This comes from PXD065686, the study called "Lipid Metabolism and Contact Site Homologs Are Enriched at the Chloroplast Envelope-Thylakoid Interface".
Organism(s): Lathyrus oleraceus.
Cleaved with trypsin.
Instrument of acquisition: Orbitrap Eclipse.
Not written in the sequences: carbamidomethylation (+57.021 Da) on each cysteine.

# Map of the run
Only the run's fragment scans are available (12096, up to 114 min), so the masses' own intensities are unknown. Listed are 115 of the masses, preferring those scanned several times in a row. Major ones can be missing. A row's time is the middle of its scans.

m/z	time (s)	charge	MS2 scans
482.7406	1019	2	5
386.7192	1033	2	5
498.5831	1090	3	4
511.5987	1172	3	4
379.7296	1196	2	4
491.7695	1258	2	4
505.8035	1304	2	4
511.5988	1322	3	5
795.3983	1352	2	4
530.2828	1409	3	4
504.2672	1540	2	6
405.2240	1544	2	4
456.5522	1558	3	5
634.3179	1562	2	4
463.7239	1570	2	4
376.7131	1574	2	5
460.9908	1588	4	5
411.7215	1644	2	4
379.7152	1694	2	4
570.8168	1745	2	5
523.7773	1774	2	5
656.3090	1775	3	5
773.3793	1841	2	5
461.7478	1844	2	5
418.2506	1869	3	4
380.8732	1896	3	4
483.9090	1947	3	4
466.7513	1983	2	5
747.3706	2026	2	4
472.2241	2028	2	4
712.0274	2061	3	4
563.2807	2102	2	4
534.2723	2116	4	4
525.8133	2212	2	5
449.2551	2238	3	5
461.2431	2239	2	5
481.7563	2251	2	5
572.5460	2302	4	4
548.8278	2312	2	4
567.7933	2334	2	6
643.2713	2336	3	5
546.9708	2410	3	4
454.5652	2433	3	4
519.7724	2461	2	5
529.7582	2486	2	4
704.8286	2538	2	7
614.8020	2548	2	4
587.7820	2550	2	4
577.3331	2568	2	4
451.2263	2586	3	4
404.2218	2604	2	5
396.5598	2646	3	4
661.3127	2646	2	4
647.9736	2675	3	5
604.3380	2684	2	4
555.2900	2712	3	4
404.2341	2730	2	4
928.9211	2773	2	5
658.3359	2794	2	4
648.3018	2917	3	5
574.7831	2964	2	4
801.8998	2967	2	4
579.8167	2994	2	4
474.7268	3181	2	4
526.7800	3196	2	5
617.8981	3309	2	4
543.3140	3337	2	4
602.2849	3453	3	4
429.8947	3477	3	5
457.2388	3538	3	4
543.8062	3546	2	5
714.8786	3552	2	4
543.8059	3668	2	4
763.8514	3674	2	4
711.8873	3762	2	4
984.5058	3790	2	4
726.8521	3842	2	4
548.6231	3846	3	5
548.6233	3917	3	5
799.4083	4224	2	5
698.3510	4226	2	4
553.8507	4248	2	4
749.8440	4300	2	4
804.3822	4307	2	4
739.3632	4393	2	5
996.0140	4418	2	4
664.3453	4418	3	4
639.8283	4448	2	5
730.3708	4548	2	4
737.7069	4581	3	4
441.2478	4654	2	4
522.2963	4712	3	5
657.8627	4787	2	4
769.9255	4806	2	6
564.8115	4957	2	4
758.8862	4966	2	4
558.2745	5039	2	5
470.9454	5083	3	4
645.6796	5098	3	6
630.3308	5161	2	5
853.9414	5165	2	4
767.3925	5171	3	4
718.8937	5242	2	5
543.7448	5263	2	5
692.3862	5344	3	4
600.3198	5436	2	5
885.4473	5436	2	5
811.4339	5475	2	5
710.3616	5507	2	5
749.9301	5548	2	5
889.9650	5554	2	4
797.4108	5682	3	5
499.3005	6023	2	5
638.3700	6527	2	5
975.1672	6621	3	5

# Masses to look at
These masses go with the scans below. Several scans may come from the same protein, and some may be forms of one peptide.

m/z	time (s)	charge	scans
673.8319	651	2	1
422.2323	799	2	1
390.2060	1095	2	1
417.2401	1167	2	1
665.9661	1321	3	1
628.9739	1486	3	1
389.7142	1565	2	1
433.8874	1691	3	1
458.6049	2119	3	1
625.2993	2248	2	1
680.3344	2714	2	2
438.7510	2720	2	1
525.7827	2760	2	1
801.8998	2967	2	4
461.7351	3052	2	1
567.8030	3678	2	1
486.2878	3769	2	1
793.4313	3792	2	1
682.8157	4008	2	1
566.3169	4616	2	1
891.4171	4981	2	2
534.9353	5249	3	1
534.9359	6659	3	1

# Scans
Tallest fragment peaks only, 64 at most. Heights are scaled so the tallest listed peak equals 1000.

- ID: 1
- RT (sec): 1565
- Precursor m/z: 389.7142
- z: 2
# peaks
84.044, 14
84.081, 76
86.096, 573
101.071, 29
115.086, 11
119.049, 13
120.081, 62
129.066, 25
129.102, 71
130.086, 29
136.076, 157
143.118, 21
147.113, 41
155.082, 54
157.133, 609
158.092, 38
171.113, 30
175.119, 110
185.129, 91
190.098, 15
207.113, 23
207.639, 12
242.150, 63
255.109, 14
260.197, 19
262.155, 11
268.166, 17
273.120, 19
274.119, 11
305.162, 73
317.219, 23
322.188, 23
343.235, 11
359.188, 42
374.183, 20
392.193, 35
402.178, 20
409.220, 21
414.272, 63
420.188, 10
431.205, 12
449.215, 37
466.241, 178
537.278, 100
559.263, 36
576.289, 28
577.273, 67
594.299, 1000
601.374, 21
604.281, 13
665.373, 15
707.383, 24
ID: ALGAGSFR
Confidence: very high, 99%
From: NAD(P)H dehydrogenase subunit CRR3, chloroplastic (KIW84_061244, A0A9D4W570)
Matched peaks: {"y1": 175.119, "y2": 322.188, "y3": 409.220, "y4": 466.241, "y5": 537.278, "y6": 594.299, "y7": 707.383, "b2": 185.129, "b3": 242.150, "y1-NH3": 158.092, "y2-NH3": 305.162, "y3-NH3": 392.193, "y4-NH3": 449.215, "y6-H2O": 576.289, "y6-NH3": 577.273, "a2": 157.133, "int. GA-CO": 101.071, "int. GA": 129.066, "int. LG-CO": 143.118, "int. LG": 171.113, "int. GAGS": 273.120, "imm L/I": 86.096, "imm F": 120.081}

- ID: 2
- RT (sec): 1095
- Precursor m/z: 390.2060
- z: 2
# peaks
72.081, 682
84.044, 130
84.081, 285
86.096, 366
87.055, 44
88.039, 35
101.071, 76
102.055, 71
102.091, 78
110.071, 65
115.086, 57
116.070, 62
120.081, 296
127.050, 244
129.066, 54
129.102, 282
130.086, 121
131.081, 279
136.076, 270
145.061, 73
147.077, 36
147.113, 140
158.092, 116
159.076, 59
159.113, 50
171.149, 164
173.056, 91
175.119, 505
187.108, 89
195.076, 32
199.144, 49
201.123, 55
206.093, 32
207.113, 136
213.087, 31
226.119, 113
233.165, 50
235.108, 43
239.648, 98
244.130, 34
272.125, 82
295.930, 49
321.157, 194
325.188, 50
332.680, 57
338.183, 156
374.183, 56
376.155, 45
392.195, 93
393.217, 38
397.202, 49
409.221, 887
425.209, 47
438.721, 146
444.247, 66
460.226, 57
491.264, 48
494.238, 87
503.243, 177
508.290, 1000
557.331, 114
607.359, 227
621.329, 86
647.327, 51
ID: GDVVAYR
Confidence: high, 95%
From: Thylakoid lumenal 17.9 kDa protein, chloroplastic (KIW84_051717, A0A9D5AB14)
Matched peaks: {"y1": 175.119, "y2": 338.183, "y3": 409.221, "y4": 508.290, "y5": 607.359, "b2": 173.056, "b3": 272.125, "y1-NH3": 158.092, "y2-NH3": 321.157, "y3-NH3": 392.195, "y4-NH3": 491.264, "a2": 145.061, "a3": 244.130, "int. VV-CO": 171.149, "int. VV": 199.144, "int. AY-CO": 207.113, "int. AY": 235.108, "imm V": 72.081, "imm D": 88.039, "imm Y": 136.076}

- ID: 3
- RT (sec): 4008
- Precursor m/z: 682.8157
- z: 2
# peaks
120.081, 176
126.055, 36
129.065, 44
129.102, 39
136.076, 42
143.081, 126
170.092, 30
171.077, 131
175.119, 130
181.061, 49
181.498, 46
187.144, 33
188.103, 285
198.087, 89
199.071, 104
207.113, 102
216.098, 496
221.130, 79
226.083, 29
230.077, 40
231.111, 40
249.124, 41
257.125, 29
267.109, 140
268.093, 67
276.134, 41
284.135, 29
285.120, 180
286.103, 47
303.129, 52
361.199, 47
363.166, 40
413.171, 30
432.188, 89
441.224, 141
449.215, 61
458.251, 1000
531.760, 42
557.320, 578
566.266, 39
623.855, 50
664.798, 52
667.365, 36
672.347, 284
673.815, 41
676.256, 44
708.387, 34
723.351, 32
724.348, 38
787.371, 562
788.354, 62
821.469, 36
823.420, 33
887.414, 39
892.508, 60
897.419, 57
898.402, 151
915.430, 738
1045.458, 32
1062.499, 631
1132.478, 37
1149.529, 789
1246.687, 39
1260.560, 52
ID: NTSFQDDVPWR
Confidence: very high, 99%
From: Uncharacterized protein (KIW84_031567, A0A9D5AVE4)
Matched peaks: {"y1": 175.119, "y2": 361.199, "y3": 458.251, "y4": 557.320, "y5": 672.347, "y6": 787.371, "y7": 915.430, "y8": 1062.499, "y9": 1149.529, "b2": 216.098, "b3": 303.129, "y3-NH3": 441.224, "y7-H2O": 897.419, "y7-NH3": 898.402, "y7-H2O(2+)": 449.215, "y9-H2O(2+)": 566.266, "b2-H2O": 198.087, "b2-NH3": 199.071, "b3-H2O": 285.120, "b3-NH3": 286.103, "b4-H2O": 432.188, "b6-NH3": 676.256, "a2": 188.103, "precursor-H2O(2+)": 673.815, "int. FQ": 276.134, "int. SFQ": 363.166, "imm F": 120.081}

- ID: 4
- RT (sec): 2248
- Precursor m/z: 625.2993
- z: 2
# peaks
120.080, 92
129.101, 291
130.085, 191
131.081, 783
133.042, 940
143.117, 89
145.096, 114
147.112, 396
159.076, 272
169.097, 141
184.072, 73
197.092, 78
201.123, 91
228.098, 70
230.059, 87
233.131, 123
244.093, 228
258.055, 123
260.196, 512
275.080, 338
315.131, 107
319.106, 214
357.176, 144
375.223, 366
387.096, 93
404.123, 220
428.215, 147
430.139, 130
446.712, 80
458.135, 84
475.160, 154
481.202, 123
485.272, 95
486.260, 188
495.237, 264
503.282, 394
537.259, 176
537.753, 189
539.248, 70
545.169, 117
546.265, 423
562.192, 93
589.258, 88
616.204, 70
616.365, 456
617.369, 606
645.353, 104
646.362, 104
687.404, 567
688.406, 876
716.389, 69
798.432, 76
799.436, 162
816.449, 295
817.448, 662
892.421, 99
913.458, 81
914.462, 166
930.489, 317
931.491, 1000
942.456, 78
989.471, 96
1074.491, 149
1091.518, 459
ID: unassigned

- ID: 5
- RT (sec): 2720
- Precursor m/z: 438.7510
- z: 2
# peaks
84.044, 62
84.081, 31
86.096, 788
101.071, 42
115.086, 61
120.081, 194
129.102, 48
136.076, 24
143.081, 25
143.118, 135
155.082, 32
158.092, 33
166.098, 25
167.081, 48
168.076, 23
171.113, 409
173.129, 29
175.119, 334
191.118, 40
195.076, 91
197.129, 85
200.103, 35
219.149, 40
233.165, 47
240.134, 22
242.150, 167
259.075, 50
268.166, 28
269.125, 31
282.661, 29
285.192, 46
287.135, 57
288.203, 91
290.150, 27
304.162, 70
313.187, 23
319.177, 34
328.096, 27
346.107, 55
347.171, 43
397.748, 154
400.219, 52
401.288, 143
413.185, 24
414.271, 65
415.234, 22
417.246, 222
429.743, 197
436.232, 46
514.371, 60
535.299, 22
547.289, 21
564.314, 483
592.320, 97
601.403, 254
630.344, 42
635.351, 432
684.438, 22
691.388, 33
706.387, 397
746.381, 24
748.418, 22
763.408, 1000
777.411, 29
ID: LGAAFIER
Confidence: very high, 99%
From: Aspartate aminotransferase (KIW84_060753, A0A9D4W2A0)
Matched peaks: {"y1": 175.119, "y2": 304.162, "y3": 417.246, "y4": 564.314, "y4(2+)": 282.661, "y5": 635.351, "y6": 706.387, "y7": 763.408, "b2": 171.113, "b3": 242.150, "b4": 313.187, "y1-NH3": 158.092, "y2-NH3": 287.135, "y3-NH3": 400.219, "y4-NH3": 547.289, "y7-NH3": 746.381, "a2": 143.118, "a4": 285.192, "precursor-H2O(2+)": 429.743, "int. AA-CO": 115.086, "int. AA": 143.081, "int. GAA": 200.103, "int. AAF": 290.150, "int. GAAF": 347.171, "imm E-H2O": 84.044, "imm L/I": 86.096, "imm F": 120.081}

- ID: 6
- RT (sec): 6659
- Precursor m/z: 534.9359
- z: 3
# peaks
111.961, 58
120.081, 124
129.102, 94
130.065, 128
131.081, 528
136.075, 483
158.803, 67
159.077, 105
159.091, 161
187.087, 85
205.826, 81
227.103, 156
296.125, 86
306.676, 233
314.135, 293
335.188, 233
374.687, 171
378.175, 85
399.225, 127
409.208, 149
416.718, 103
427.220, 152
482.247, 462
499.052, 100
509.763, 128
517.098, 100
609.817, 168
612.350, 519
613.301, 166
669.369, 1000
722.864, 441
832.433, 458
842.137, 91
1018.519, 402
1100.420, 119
ID: SAPESIWYGPDRPK
Confidence: high, 90%
From: Chlorophyll a-b binding protein 215, chloroplastic (CAB215, P27520)
Matched peaks: {"y5": 612.350, "y5(2+)": 306.676, "y6": 669.369, "y6(2+)": 335.188, "y7": 832.433, "y7(2+)": 416.718, "y8": 1018.519, "y8(2+)": 509.763, "y10(2+)": 609.817, "y12(2+)": 722.864, "y12(3+)": 482.247, "b2": 159.077, "y1-H2O": 129.102, "a2": 131.081, "int. PE": 227.103, "int. PES-H2O": 296.125, "int. PES": 314.135, "int. PESI": 427.220, "int. PESIW": 613.301, "imm Y": 136.075, "imm W": 159.091}

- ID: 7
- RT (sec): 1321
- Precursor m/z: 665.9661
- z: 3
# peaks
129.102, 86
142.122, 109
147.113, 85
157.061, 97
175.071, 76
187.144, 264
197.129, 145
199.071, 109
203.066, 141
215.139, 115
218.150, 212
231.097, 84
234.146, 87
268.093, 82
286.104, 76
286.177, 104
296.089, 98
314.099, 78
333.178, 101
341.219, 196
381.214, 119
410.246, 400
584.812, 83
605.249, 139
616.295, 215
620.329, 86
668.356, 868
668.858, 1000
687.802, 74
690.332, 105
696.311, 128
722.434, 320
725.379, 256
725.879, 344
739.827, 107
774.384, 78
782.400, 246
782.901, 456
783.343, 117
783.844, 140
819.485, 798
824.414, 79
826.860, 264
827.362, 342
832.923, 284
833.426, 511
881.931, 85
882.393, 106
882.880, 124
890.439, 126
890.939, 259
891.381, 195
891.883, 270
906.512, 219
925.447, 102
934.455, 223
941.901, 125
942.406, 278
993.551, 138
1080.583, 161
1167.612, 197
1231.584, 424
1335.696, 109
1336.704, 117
ID: ITESSSCPDNSKLEDDAK
Confidence: very high, 99%
From: Tic22-like family protein (KIW84_012783, A0A9D5BIU7)
Matched peaks: {"y1": 147.113, "y2": 218.150, "y3": 333.178, "y6": 690.332, "y11": 1231.584, "y11(2+)": 616.295, "y12(2+)": 696.311, "y13(2+)": 739.827, "y14(2+)": 783.343, "y15(2+)": 826.860, "y16(2+)": 891.381, "y17(2+)": 941.901, "b2": 215.139, "y1-H2O": 129.102, "y12-NH3(2+)": 687.802, "b2-H2O": 197.129, "a2": 187.144, "y14(2+) 13C": 783.844, "y15(2+) 13C": 827.362, "y16(2+) 13C": 891.883, "y17(2+) 13C": 942.406}

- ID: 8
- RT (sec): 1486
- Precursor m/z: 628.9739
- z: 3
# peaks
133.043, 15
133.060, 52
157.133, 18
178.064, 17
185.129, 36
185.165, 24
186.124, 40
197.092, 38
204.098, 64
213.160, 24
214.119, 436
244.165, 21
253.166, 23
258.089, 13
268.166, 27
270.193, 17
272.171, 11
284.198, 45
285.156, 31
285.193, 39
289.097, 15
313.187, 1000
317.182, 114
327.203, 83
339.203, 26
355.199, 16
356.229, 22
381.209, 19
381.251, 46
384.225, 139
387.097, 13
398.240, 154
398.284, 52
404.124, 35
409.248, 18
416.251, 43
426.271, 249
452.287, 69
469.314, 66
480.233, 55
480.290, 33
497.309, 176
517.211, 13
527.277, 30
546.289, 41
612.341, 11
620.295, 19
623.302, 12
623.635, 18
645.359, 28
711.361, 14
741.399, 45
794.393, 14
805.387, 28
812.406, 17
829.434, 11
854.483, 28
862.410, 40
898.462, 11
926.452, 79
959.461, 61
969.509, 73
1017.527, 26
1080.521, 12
ID: IRPCPSTNPGCVSTNPK
Confidence: high, 90%
From: Thylakoid lumenal 17.9 kDa protein, chloroplastic (KIW84_051717, A0A9D5AB14)
Matched peaks: {"y2": 244.165, "y5": 546.289, "y6": 645.359, "y7": 805.387, "y8": 862.410, "y9": 959.461, "y9(2+)": 480.233, "b2": 270.193, "b4": 527.277, "b6": 711.361, "b7": 812.406, "b8": 926.452, "b10": 1080.521, "b2-NH3": 253.166, "b7-H2O": 794.393, "a8": 898.462, "precursor-NH3(3+)": 623.302, "imm C(cam)": 133.043, "precursor-NH3(3+) 13C": 623.635}

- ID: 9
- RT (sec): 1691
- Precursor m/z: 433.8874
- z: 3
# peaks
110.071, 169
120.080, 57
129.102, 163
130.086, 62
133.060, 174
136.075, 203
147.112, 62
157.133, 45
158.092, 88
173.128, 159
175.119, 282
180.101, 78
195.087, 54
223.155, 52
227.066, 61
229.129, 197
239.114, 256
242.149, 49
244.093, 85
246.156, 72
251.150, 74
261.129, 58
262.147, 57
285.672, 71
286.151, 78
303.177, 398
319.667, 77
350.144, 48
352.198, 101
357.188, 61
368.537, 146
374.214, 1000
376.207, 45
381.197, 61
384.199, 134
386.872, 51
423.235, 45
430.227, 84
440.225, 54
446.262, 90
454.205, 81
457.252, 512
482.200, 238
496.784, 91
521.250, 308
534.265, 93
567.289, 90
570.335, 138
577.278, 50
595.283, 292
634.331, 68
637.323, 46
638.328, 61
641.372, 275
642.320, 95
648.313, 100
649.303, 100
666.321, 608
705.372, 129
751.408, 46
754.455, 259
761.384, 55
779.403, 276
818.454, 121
ID: DQTHLALM[Oxidation]AGAR
Confidence: very high, 99%
From: Uncharacterized protein (KIW84_064018, A0A9D5AAH8)
Matched peaks: {"y1": 175.119, "y2": 246.156, "y3": 303.177, "y4": 374.214, "y5": 521.250, "y5(2+)": 261.129, "y6": 634.331, "y7": 705.372, "y8": 818.454, "b2": 244.093, "b4": 482.200, "b5": 595.283, "b6": 666.321, "b7": 779.403, "y1-NH3": 158.092, "y2-NH3": 229.129, "y3-NH3": 286.151, "y4-NH3": 357.188, "y5-CH4SO": 457.252, "y6-CH4SO": 570.335, "y7-CH4SO": 641.372, "y8-CH4SO": 754.455, "b2-NH3": 227.066, "b5-H2O": 577.278, "b6-H2O": 648.313, "b7-H2O(2+)": 381.197, "a4": 454.205, "a5": 567.289, "a6": 638.328, "a7": 751.408, "int. HL-CO": 223.155, "int. TH": 239.114, "int. HL": 251.150, "int. THL": 352.198, "int. THLA": 423.235, "imm H": 110.071}

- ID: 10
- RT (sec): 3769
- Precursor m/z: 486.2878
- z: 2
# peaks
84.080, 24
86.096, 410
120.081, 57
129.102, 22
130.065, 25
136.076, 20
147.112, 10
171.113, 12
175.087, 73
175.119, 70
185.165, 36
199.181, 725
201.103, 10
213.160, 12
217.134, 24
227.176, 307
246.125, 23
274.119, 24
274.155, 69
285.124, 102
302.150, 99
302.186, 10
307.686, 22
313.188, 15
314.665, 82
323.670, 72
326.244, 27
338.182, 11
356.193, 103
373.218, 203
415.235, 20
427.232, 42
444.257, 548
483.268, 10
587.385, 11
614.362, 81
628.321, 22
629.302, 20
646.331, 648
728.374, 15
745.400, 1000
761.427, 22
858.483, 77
ID: unknown

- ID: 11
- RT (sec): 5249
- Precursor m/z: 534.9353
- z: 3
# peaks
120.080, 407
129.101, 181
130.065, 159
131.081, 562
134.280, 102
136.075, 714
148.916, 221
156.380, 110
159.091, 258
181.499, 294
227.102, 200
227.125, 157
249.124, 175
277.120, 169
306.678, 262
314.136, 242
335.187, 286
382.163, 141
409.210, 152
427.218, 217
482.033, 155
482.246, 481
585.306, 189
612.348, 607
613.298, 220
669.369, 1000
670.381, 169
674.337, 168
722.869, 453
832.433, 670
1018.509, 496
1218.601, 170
The same precursor as scan 6, but 24 min earlier. Shared peaks include that scan's y5, y5(2+), y6, y6(2+), y7, y8, y12(2+) and y12(3+).
ID: SAPESIWYGPDRPK
Confidence: high, 90%
From: Chlorophyll a-b binding protein 215, chloroplastic (CAB215, P27520)
Matched peaks: {"y5": 612.348, "y5(2+)": 306.678, "y6": 669.369, "y6(2+)": 335.187, "y7": 832.433, "y8": 1018.509, "y11(2+)": 674.337, "y12(2+)": 722.869, "y12(3+)": 482.246, "y1-H2O": 129.101, "a2": 131.081, "int. PE": 227.102, "int. PES": 314.136, "int. PESI": 427.218, "int. PESIW": 613.298, "imm Y": 136.075, "imm W": 159.091}

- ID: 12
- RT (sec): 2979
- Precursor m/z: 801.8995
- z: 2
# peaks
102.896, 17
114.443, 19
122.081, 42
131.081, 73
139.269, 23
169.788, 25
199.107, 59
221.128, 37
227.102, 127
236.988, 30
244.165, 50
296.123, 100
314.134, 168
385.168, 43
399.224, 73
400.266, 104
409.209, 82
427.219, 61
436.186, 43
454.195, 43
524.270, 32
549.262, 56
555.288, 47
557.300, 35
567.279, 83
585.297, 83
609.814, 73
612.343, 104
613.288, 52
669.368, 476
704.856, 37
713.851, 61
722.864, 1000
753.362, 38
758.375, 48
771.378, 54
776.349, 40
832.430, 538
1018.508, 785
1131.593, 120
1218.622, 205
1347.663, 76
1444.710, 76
The same neutral mass as scan 11, in a different charge state, but 38 min earlier. The peaks in common include that scan's y5, y6, y7, y8 and y12(2+).
ID: SAPESIWYGPDRPK
Confidence: very high, 99%
From: Chlorophyll a-b binding protein 215, chloroplastic (CAB215, P27520)
Matched peaks: {"y2": 244.165, "y3": 400.266, "y5": 612.343, "y6": 669.368, "y7": 832.430, "y8": 1018.508, "y9": 1131.593, "y10": 1218.622, "y10(2+)": 609.814, "y11": 1347.663, "y12": 1444.710, "y12(2+)": 722.864, "y13(2+)": 758.375, "b4": 385.168, "b7": 771.378, "y9-H2O(2+)": 557.300, "y12-H2O(2+)": 713.851, "b5-H2O": 454.195, "b6-H2O": 567.279, "b7-H2O": 753.362, "a2": 131.081, "int. PE-CO": 199.107, "int. PE": 227.102, "int. PES-H2O": 296.123, "int. PES": 314.134, "int. PESI": 427.219}

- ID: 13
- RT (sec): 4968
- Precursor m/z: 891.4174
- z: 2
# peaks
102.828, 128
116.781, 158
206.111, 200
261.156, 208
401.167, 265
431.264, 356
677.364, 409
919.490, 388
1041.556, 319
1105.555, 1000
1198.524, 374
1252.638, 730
ID: VGEDEFGEEIVM[Oxidation]GLNK
Confidence: high, 90%
From: Fructokinase-like 1 (KIW84_076637, A0A9D5A3R4)
Matched peaks: {"y2": 261.156, "y4": 431.264, "y6": 677.364, "y8": 919.490, "y10": 1105.555, "y11": 1252.638, "b4": 401.167, "y10-CH4SO": 1041.556}

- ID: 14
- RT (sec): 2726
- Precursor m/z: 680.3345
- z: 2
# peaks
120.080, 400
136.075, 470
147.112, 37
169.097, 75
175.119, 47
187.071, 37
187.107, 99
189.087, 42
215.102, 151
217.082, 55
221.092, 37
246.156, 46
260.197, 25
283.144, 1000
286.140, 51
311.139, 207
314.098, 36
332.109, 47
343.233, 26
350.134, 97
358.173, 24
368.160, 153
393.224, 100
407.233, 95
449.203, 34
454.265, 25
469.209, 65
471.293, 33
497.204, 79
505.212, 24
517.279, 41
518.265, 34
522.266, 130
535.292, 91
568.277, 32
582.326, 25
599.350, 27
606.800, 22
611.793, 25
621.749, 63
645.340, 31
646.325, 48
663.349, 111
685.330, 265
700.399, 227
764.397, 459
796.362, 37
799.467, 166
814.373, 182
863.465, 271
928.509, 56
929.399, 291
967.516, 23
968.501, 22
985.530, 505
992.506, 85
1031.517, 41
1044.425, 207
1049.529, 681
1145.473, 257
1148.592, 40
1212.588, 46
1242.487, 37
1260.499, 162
ID: FYGEVTQQM[Oxidation]LK
Confidence: very high, 99%
From: Phosphoribulokinase (KIW84_024088, A0A9D4YIG8)
Matched peaks: {"y1": 147.112, "y2": 260.197, "y3": 407.233, "y4": 535.292, "y5": 663.349, "y6": 764.397, "y7": 863.465, "y8": 992.506, "y9": 1049.529, "y10": 1212.588, "y10(2+)": 606.800, "b2": 311.139, "b3": 368.160, "b4": 497.204, "y3-CH4SO": 343.233, "y4-CH4SO": 471.293, "y4-H2O": 517.279, "y4-NH3": 518.265, "y5-CH4SO": 599.350, "y5-NH3": 646.325, "y6-CH4SO": 700.399, "y7-CH4SO": 799.467, "y8-CH4SO": 928.509, "y9-CH4SO": 985.530, "y9-H2O": 1031.517, "y10-CH4SO": 1148.592, "a2": 283.144, "a4": 469.209, "int. GE": 187.071, "int. YG": 221.092, "int. GEV": 286.140, "int. YGE": 350.134, "int. TQQ": 358.173, "int. YGEV": 449.203, "imm F": 120.080, "imm Y": 136.075}
Probably mixed in: VDTDDEYEFAR, 2+, precursor 680.29. Ions: y1 175.119, b2 215.102, y2 246.156, y3 393.224, y4 522.266, y5 685.330, y6 814.373, y7 929.399, y8 1044.425, y9 1145.473, y10 1260.499

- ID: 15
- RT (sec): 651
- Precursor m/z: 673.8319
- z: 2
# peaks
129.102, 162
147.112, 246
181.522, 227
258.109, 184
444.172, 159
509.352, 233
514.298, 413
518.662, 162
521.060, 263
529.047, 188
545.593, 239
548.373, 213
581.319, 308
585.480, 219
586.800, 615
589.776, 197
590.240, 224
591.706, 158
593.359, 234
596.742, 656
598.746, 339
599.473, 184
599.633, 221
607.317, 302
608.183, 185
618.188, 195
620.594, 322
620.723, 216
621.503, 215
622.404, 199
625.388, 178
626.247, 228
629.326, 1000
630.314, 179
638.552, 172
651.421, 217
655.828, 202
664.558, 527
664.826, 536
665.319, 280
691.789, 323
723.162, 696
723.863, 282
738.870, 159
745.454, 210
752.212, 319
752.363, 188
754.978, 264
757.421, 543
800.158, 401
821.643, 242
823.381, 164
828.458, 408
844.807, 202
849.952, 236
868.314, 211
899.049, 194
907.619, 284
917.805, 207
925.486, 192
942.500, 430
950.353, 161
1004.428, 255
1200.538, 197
ID: no confident match

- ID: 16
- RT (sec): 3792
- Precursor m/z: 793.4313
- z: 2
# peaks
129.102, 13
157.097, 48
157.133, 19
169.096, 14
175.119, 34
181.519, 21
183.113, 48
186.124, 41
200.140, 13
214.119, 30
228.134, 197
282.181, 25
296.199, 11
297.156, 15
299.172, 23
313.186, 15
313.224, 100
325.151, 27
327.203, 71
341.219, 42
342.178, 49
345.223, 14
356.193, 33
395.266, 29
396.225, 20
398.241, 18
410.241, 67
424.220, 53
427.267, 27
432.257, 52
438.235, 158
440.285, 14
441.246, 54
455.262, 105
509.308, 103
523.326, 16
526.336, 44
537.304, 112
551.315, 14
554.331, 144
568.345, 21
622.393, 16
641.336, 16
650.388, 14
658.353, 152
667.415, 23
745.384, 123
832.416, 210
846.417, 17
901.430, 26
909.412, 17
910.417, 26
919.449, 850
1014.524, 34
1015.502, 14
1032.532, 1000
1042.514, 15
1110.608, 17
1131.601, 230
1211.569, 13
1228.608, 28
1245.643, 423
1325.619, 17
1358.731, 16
ID: VGAINVISSSPESAVR
Confidence: very high, 99%
From: Aspartate aminotransferase (KIW84_060753, A0A9D4W2A0)
Matched peaks: {"y1": 175.119, "y3": 345.223, "y4": 432.257, "y6": 658.353, "y7": 745.384, "y8": 832.416, "y9": 919.449, "y10": 1032.532, "y11": 1131.601, "y12": 1245.643, "y13": 1358.731, "b2": 157.097, "b3": 228.134, "b4": 341.219, "b5": 455.262, "b6": 554.331, "b7": 667.415, "y9-H2O": 901.430, "y10-H2O": 1014.524, "y10-NH3": 1015.502, "y12-NH3": 1228.608, "b5-NH3": 438.235, "b6-NH3": 537.304, "b7-NH3": 650.388, "a2": 129.102, "a3": 200.140, "a4": 313.224, "a5": 427.267, "a6": 526.336, "int. NV-CO": 186.124, "int. NV": 214.119, "int. AIN": 299.172, "int. INV": 327.203, "int. GAIN": 356.193, "int. AINV": 398.241, "int. INVI": 440.285}

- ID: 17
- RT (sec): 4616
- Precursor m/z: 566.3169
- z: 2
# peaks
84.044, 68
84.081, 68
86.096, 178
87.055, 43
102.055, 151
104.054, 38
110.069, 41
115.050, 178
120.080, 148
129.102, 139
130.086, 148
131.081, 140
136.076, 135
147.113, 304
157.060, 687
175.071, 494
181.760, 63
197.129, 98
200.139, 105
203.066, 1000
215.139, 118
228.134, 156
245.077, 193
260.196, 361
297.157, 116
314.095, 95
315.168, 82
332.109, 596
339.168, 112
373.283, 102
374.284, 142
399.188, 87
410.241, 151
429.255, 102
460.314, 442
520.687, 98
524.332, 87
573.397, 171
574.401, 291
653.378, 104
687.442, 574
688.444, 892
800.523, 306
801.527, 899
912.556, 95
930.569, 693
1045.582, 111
ID: SDELNLSILK
Confidence: very high, 99%
From: Fructokinase-like 1 (KIW84_076637, A0A9D5A3R4)
Matched peaks: {"y1": 147.113, "y2": 260.196, "y3": 373.283, "y4": 460.314, "y5": 573.397, "y6": 687.442, "y7": 800.523, "b2": 203.066, "b3": 332.109, "y1-H2O": 129.102, "y1-NH3": 130.086, "b3-H2O": 314.095, "a2": 175.071, "int. LN-CO": 200.139, "int. LN": 228.134, "int. DE": 245.077, "int. NLS-H2O": 297.157, "int. NLS": 315.168, "imm E-H2O": 84.044, "imm K-NH3": 84.081, "imm L/I": 86.096, "imm N": 87.055, "imm E": 102.055}

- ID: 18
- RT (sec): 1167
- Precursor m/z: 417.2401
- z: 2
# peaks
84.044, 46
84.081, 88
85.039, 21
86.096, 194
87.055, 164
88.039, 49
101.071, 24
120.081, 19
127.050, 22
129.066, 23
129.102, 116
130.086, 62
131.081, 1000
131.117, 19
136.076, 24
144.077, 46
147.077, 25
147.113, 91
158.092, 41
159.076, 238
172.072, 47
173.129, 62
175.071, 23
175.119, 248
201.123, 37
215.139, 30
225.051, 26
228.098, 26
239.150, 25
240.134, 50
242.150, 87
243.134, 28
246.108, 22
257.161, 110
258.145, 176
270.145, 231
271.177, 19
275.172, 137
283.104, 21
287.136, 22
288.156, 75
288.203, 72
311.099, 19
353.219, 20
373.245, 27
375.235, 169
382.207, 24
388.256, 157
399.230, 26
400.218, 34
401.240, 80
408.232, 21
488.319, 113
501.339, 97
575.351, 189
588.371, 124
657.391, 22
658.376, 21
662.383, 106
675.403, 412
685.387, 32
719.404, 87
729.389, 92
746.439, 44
ID: SASSLLQK
Confidence: very high, 99%
From: Uncharacterized protein (KIW84_041558, A0A9D4XBU1)
Matched peaks: {"y1": 147.113, "y2": 275.172, "y3": 388.256, "y4": 501.339, "y5": 588.371, "y6": 675.403, "y7": 746.439, "b2": 159.076, "b3": 246.108, "y1-H2O": 129.102, "y1-NH3": 130.086, "y2-H2O": 257.161, "y2-NH3": 258.145, "y6-H2O": 657.391, "y6-NH3": 658.376, "b3-H2O": 228.098, "a2": 131.081, "precursor-H2O(2+)": 408.232, "int. SS-CO": 147.077, "int. SL-CO": 173.129, "int. SS": 175.071, "int. SL": 201.123, "int. LQ": 242.150, "int. SSL-H2O": 270.145, "int. SSL": 288.156, "int. SSLL": 401.240, "imm Q-NH3": 84.044, "imm K-NH3": 84.081, "imm L/I": 86.096, "imm Q": 101.071}

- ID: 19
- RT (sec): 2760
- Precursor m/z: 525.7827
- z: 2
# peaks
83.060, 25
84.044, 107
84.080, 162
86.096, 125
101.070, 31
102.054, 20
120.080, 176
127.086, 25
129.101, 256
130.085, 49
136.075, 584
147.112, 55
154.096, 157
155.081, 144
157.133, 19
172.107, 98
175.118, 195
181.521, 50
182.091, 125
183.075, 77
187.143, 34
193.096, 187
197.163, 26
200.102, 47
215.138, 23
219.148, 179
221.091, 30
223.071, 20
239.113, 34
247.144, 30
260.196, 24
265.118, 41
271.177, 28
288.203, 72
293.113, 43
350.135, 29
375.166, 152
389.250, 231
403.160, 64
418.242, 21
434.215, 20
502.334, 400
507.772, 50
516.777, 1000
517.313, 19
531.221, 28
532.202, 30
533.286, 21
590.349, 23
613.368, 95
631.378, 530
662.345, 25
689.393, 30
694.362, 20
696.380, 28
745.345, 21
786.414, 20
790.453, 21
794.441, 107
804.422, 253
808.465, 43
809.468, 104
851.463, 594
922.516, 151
ID: QAGYELTIR
Confidence: very high, 99%
From: Biotin carboxyl carrier protein of acetyl-CoA carboxylase (KIW84_036079, A0A9D4Y3Z0)
Matched peaks: {"y1": 175.118, "y2": 288.203, "y3": 389.250, "y4": 502.334, "y5": 631.378, "y6": 794.441, "y7": 851.463, "b2": 200.102, "y2-NH3": 271.177, "y5-H2O": 613.368, "b2-H2O": 182.091, "b2-NH3": 183.075, "b3-H2O": 239.113, "b4-NH3": 403.160, "b5-H2O": 531.221, "b5-NH3": 532.202, "b7-H2O": 745.345, "a1": 101.070, "a2": 172.107, "precursor-H2O(2+)": 516.777, "int. LT-CO": 187.143, "int. GY-CO": 193.096, "int. LT": 215.138, "int. GY": 221.091, "int. YE-CO": 265.118, "int. YE": 293.113, "int. GYE": 350.135, "imm E-H2O": 84.044, "imm L/I": 86.096, "imm E": 102.054, "imm Y": 136.075}

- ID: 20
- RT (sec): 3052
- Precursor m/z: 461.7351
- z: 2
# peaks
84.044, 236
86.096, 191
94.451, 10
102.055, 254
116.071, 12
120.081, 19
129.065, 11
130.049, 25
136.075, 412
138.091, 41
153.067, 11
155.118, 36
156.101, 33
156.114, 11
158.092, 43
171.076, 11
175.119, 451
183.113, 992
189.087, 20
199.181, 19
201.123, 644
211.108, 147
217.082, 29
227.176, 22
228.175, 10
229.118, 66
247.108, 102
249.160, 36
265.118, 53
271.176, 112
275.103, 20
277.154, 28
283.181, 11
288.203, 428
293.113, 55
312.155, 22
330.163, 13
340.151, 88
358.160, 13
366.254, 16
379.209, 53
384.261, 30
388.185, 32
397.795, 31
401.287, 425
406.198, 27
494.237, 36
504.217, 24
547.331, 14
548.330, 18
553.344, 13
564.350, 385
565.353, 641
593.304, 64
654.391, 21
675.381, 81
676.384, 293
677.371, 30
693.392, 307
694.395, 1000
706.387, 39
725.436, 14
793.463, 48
ID: TDIVDGFR
Confidence: high, 90%
From: Amine oxidase domain-containing protein (KIW84_015059, A0A9D5BPR0)
Matched peaks: {"y1": 175.119, "y3": 379.209, "y4": 494.237, "y5": 593.304, "y6": 706.387, "b2": 217.082, "b3": 330.163, "y1-NH3": 158.092, "b3-H2O": 312.155, "a2": 189.087, "imm L/I": 86.096, "imm F": 120.081}
Probably mixed in: EVEYLLR, 2+, precursor 461.26. Ions: b2 229.118, y2 288.203, b3 358.160, y3 401.287, y4 564.350, y5 693.392

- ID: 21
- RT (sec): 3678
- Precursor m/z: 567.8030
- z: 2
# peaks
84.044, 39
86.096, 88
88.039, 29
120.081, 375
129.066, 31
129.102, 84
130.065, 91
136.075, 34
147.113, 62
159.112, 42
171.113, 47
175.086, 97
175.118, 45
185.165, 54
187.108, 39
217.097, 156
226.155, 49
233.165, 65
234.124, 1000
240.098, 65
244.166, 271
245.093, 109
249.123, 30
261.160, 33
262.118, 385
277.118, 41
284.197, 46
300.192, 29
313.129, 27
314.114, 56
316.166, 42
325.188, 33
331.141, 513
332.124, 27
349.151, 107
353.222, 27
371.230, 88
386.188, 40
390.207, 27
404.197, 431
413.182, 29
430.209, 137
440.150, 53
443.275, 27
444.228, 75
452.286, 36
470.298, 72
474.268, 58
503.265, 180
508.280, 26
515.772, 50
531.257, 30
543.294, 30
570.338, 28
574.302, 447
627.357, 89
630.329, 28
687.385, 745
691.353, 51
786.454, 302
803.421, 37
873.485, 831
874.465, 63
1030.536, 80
ID: NFSVIAVCPK
Confidence: very high, 99%
From: Ketol-acid reductoisomerase, chloroplastic (PGAAIR, O82043)
Matched peaks: {"y1": 147.113, "y2": 244.166, "y3": 404.197, "y4": 503.265, "y5": 574.302, "y6": 687.385, "y7": 786.454, "y8": 873.485, "b2": 262.118, "b3": 349.151, "y1-H2O": 129.102, "y2-H2O": 226.155, "y3-H2O": 386.188, "b2-NH3": 245.093, "b3-H2O": 331.141, "b3-NH3": 332.124, "b4-H2O": 430.209, "b5-H2O": 543.294, "a2": 234.124, "int. SV-CO": 159.112, "int. AV": 171.113, "int. SV": 187.108, "int. VIA": 284.197, "int. SVI": 300.192, "int. SVIA": 371.230, "int. IAVC": 444.228, "imm L/I": 86.096, "imm F": 120.081}

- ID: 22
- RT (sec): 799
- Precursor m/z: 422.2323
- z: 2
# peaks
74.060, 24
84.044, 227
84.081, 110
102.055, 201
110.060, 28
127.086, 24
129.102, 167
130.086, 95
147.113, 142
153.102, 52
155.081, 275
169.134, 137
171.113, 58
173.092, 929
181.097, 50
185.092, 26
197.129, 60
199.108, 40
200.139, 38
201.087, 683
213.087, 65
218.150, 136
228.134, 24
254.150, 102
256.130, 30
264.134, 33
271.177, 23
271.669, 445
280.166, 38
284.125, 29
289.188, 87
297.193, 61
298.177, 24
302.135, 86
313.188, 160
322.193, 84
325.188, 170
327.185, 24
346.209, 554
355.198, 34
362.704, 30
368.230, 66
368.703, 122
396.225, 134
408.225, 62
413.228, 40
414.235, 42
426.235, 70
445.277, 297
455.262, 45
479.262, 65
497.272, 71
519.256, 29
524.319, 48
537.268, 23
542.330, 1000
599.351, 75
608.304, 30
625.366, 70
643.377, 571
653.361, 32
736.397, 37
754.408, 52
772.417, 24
ID: AETPVGAAK
Confidence: very high, 99%
From: Phosphoribulokinase (KIW84_024088, A0A9D4YIG8)
Matched peaks: {"y1": 147.113, "y2": 218.150, "y3": 289.188, "y4": 346.209, "y5": 445.277, "y6": 542.330, "y6(2+)": 271.669, "y7": 643.377, "y7(2+)": 322.193, "y8": 772.417, "b2": 201.087, "b3": 302.135, "y1-H2O": 129.102, "y1-NH3": 130.086, "y2-H2O": 200.139, "y3-H2O": 271.177, "y7-H2O": 625.366, "y7-H2O(2+)": 313.188, "y8-H2O": 754.408, "b3-H2O": 284.125, "b6-H2O": 537.268, "b7-H2O": 608.304, "a2": 173.092, "precursor-H2O(2+)": 413.228, "int. PV-CO": 169.134, "int. TP-CO": 171.113, "int. TP-H2O": 181.097, "int. PV": 197.129, "int. TP": 199.108, "int. VGA": 228.134, "int. PVG": 254.150, "int. TPV-H2O": 280.166, "int. TPV": 298.177, "int. PVGA": 325.188, "int. TPVG": 355.198, "int. PVGAA": 396.225, "imm T": 74.060, "imm E-H2O": 84.044, "imm K-NH3": 84.081, "imm E": 102.055}

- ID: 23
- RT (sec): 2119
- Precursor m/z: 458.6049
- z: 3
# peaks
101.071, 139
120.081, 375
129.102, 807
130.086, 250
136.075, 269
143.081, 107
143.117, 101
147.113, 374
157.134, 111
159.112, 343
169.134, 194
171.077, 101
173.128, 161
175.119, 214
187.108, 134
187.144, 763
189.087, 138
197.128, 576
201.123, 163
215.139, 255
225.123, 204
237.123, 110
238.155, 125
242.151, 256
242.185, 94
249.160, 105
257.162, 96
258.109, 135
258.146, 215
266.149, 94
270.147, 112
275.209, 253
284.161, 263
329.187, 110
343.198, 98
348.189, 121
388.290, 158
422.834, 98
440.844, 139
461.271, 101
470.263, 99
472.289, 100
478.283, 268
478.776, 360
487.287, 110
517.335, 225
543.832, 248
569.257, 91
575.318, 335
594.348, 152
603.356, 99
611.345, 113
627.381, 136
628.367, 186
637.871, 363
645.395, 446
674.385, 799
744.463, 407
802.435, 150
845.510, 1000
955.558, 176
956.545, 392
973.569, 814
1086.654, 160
ID: VSTIQTVQELKK
Confidence: very high, 99%
From: peptidylprolyl isomerase (KIW84_075608, A0A9D5A039)
Matched peaks: {"y1": 147.113, "y2": 275.209, "y3": 388.290, "y4": 517.335, "y5": 645.395, "y6": 744.463, "y7": 845.510, "y8": 973.569, "y8(2+)": 487.287, "y9": 1086.654, "y9(2+)": 543.832, "y10(2+)": 594.348, "y11(2+)": 637.871, "b2": 187.108, "y1-H2O": 129.102, "y1-NH3": 130.086, "y5-H2O": 627.381, "y5-NH3": 628.367, "y8-H2O": 955.558, "y8-NH3": 956.545, "y8-H2O(2+)": 478.283, "y8-NH3(2+)": 478.776, "b3-H2O": 270.147, "a2": 159.112, "int. ST-H2O": 171.077, "int. TV-CO": 173.128, "int. TI-CO": 187.144, "int. ST": 189.087, "int. TI-H2O": 197.128, "int. TV": 201.123, "int. TI": 215.139, "int. IQ": 242.151, "int. LK": 242.185, "int. QE": 258.109, "int. TIQ": 343.198, "int. VQEL": 470.263, "imm Q": 101.071}

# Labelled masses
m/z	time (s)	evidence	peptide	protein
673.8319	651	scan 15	no label	-
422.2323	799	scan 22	AETPVGAAK	Phosphoribulokinase (A0A9D4YIG8)
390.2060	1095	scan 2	GDVVAYR	Thylakoid lumenal 17.9 kDa protein, chloroplastic (A0A9D5AB14)
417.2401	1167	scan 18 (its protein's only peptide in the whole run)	SASSLLQK	Uncharacterized protein (A0A9D4XBU1) (rests on one peptide)
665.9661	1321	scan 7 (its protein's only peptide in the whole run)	ITESSSCPDNSKLEDDAK	Tic22-like family protein (A0A9D5BIU7) (rests on one peptide)
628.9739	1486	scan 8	IRPCPSTNPGCVSTNPK	Thylakoid lumenal 17.9 kDa protein, chloroplastic (A0A9D5AB14)
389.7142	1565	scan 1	ALGAGSFR	NAD(P)H dehydrogenase subunit CRR3, chloroplastic (A0A9D4W570)
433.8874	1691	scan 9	DQTHLALM[Oxidation]AGAR	Uncharacterized protein (A0A9D5AAH8)
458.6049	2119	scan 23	VSTIQTVQELKK	peptidylprolyl isomerase (A0A9D5A039)
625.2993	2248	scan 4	no label	-
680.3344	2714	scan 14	FYGEVTQQM[Oxidation]LK	Phosphoribulokinase (A0A9D4YIG8)
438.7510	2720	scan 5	LGAAFIER	Aspartate aminotransferase (A0A9D4W2A0)
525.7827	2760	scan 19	QAGYELTIR	Biotin carboxyl carrier protein of acetyl-CoA carboxylase (A0A9D4Y3Z0)
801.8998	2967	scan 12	SAPESIWYGPDRPK	CAB215
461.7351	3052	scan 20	TDIVDGFR	Amine oxidase domain-containing protein (A0A9D5BPR0)
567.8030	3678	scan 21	NFSVIAVCPK	PGAAIR
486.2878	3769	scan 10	no label	-
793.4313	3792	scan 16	VGAINVISSSPESAVR	Aspartate aminotransferase (A0A9D4W2A0)
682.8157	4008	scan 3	NTSFQDDVPWR	Uncharacterized protein (A0A9D5AVE4)
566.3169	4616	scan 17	SDELNLSILK	Fructokinase-like 1 (A0A9D5A3R4)
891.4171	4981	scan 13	VGEDEFGEEIVM[Oxidation]GLNK	Fructokinase-like 1 (A0A9D5A3R4)
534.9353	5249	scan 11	SAPESIWYGPDRPK	CAB215
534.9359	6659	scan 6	SAPESIWYGPDRPK	CAB215

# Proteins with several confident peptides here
- Scans 2 and 8: 2 peptides of Thylakoid lumenal 17.9 kDa protein, chloroplastic (KIW84_051717, A0A9D5AB14). These scans cover residues 85-101 and 167-173 of its 217 residues.
- Scans 5 and 16: 2 peptides of Aspartate aminotransferase (KIW84_060753, A0A9D4W2A0). These scans cover residues 163-170 and 310-325 of its 456 residues.
- Scans 13 and 17: 2 peptides of Fructokinase-like 1 (KIW84_076637, A0A9D5A3R4). These scans cover residues 164-179 and 224-233 of its 464 residues.
- Scans 14 and 22: 2 peptides of Phosphoribulokinase (KIW84_024088, A0A9D4YIG8). These scans cover residues 357-367 and 401-409 of its 410 residues.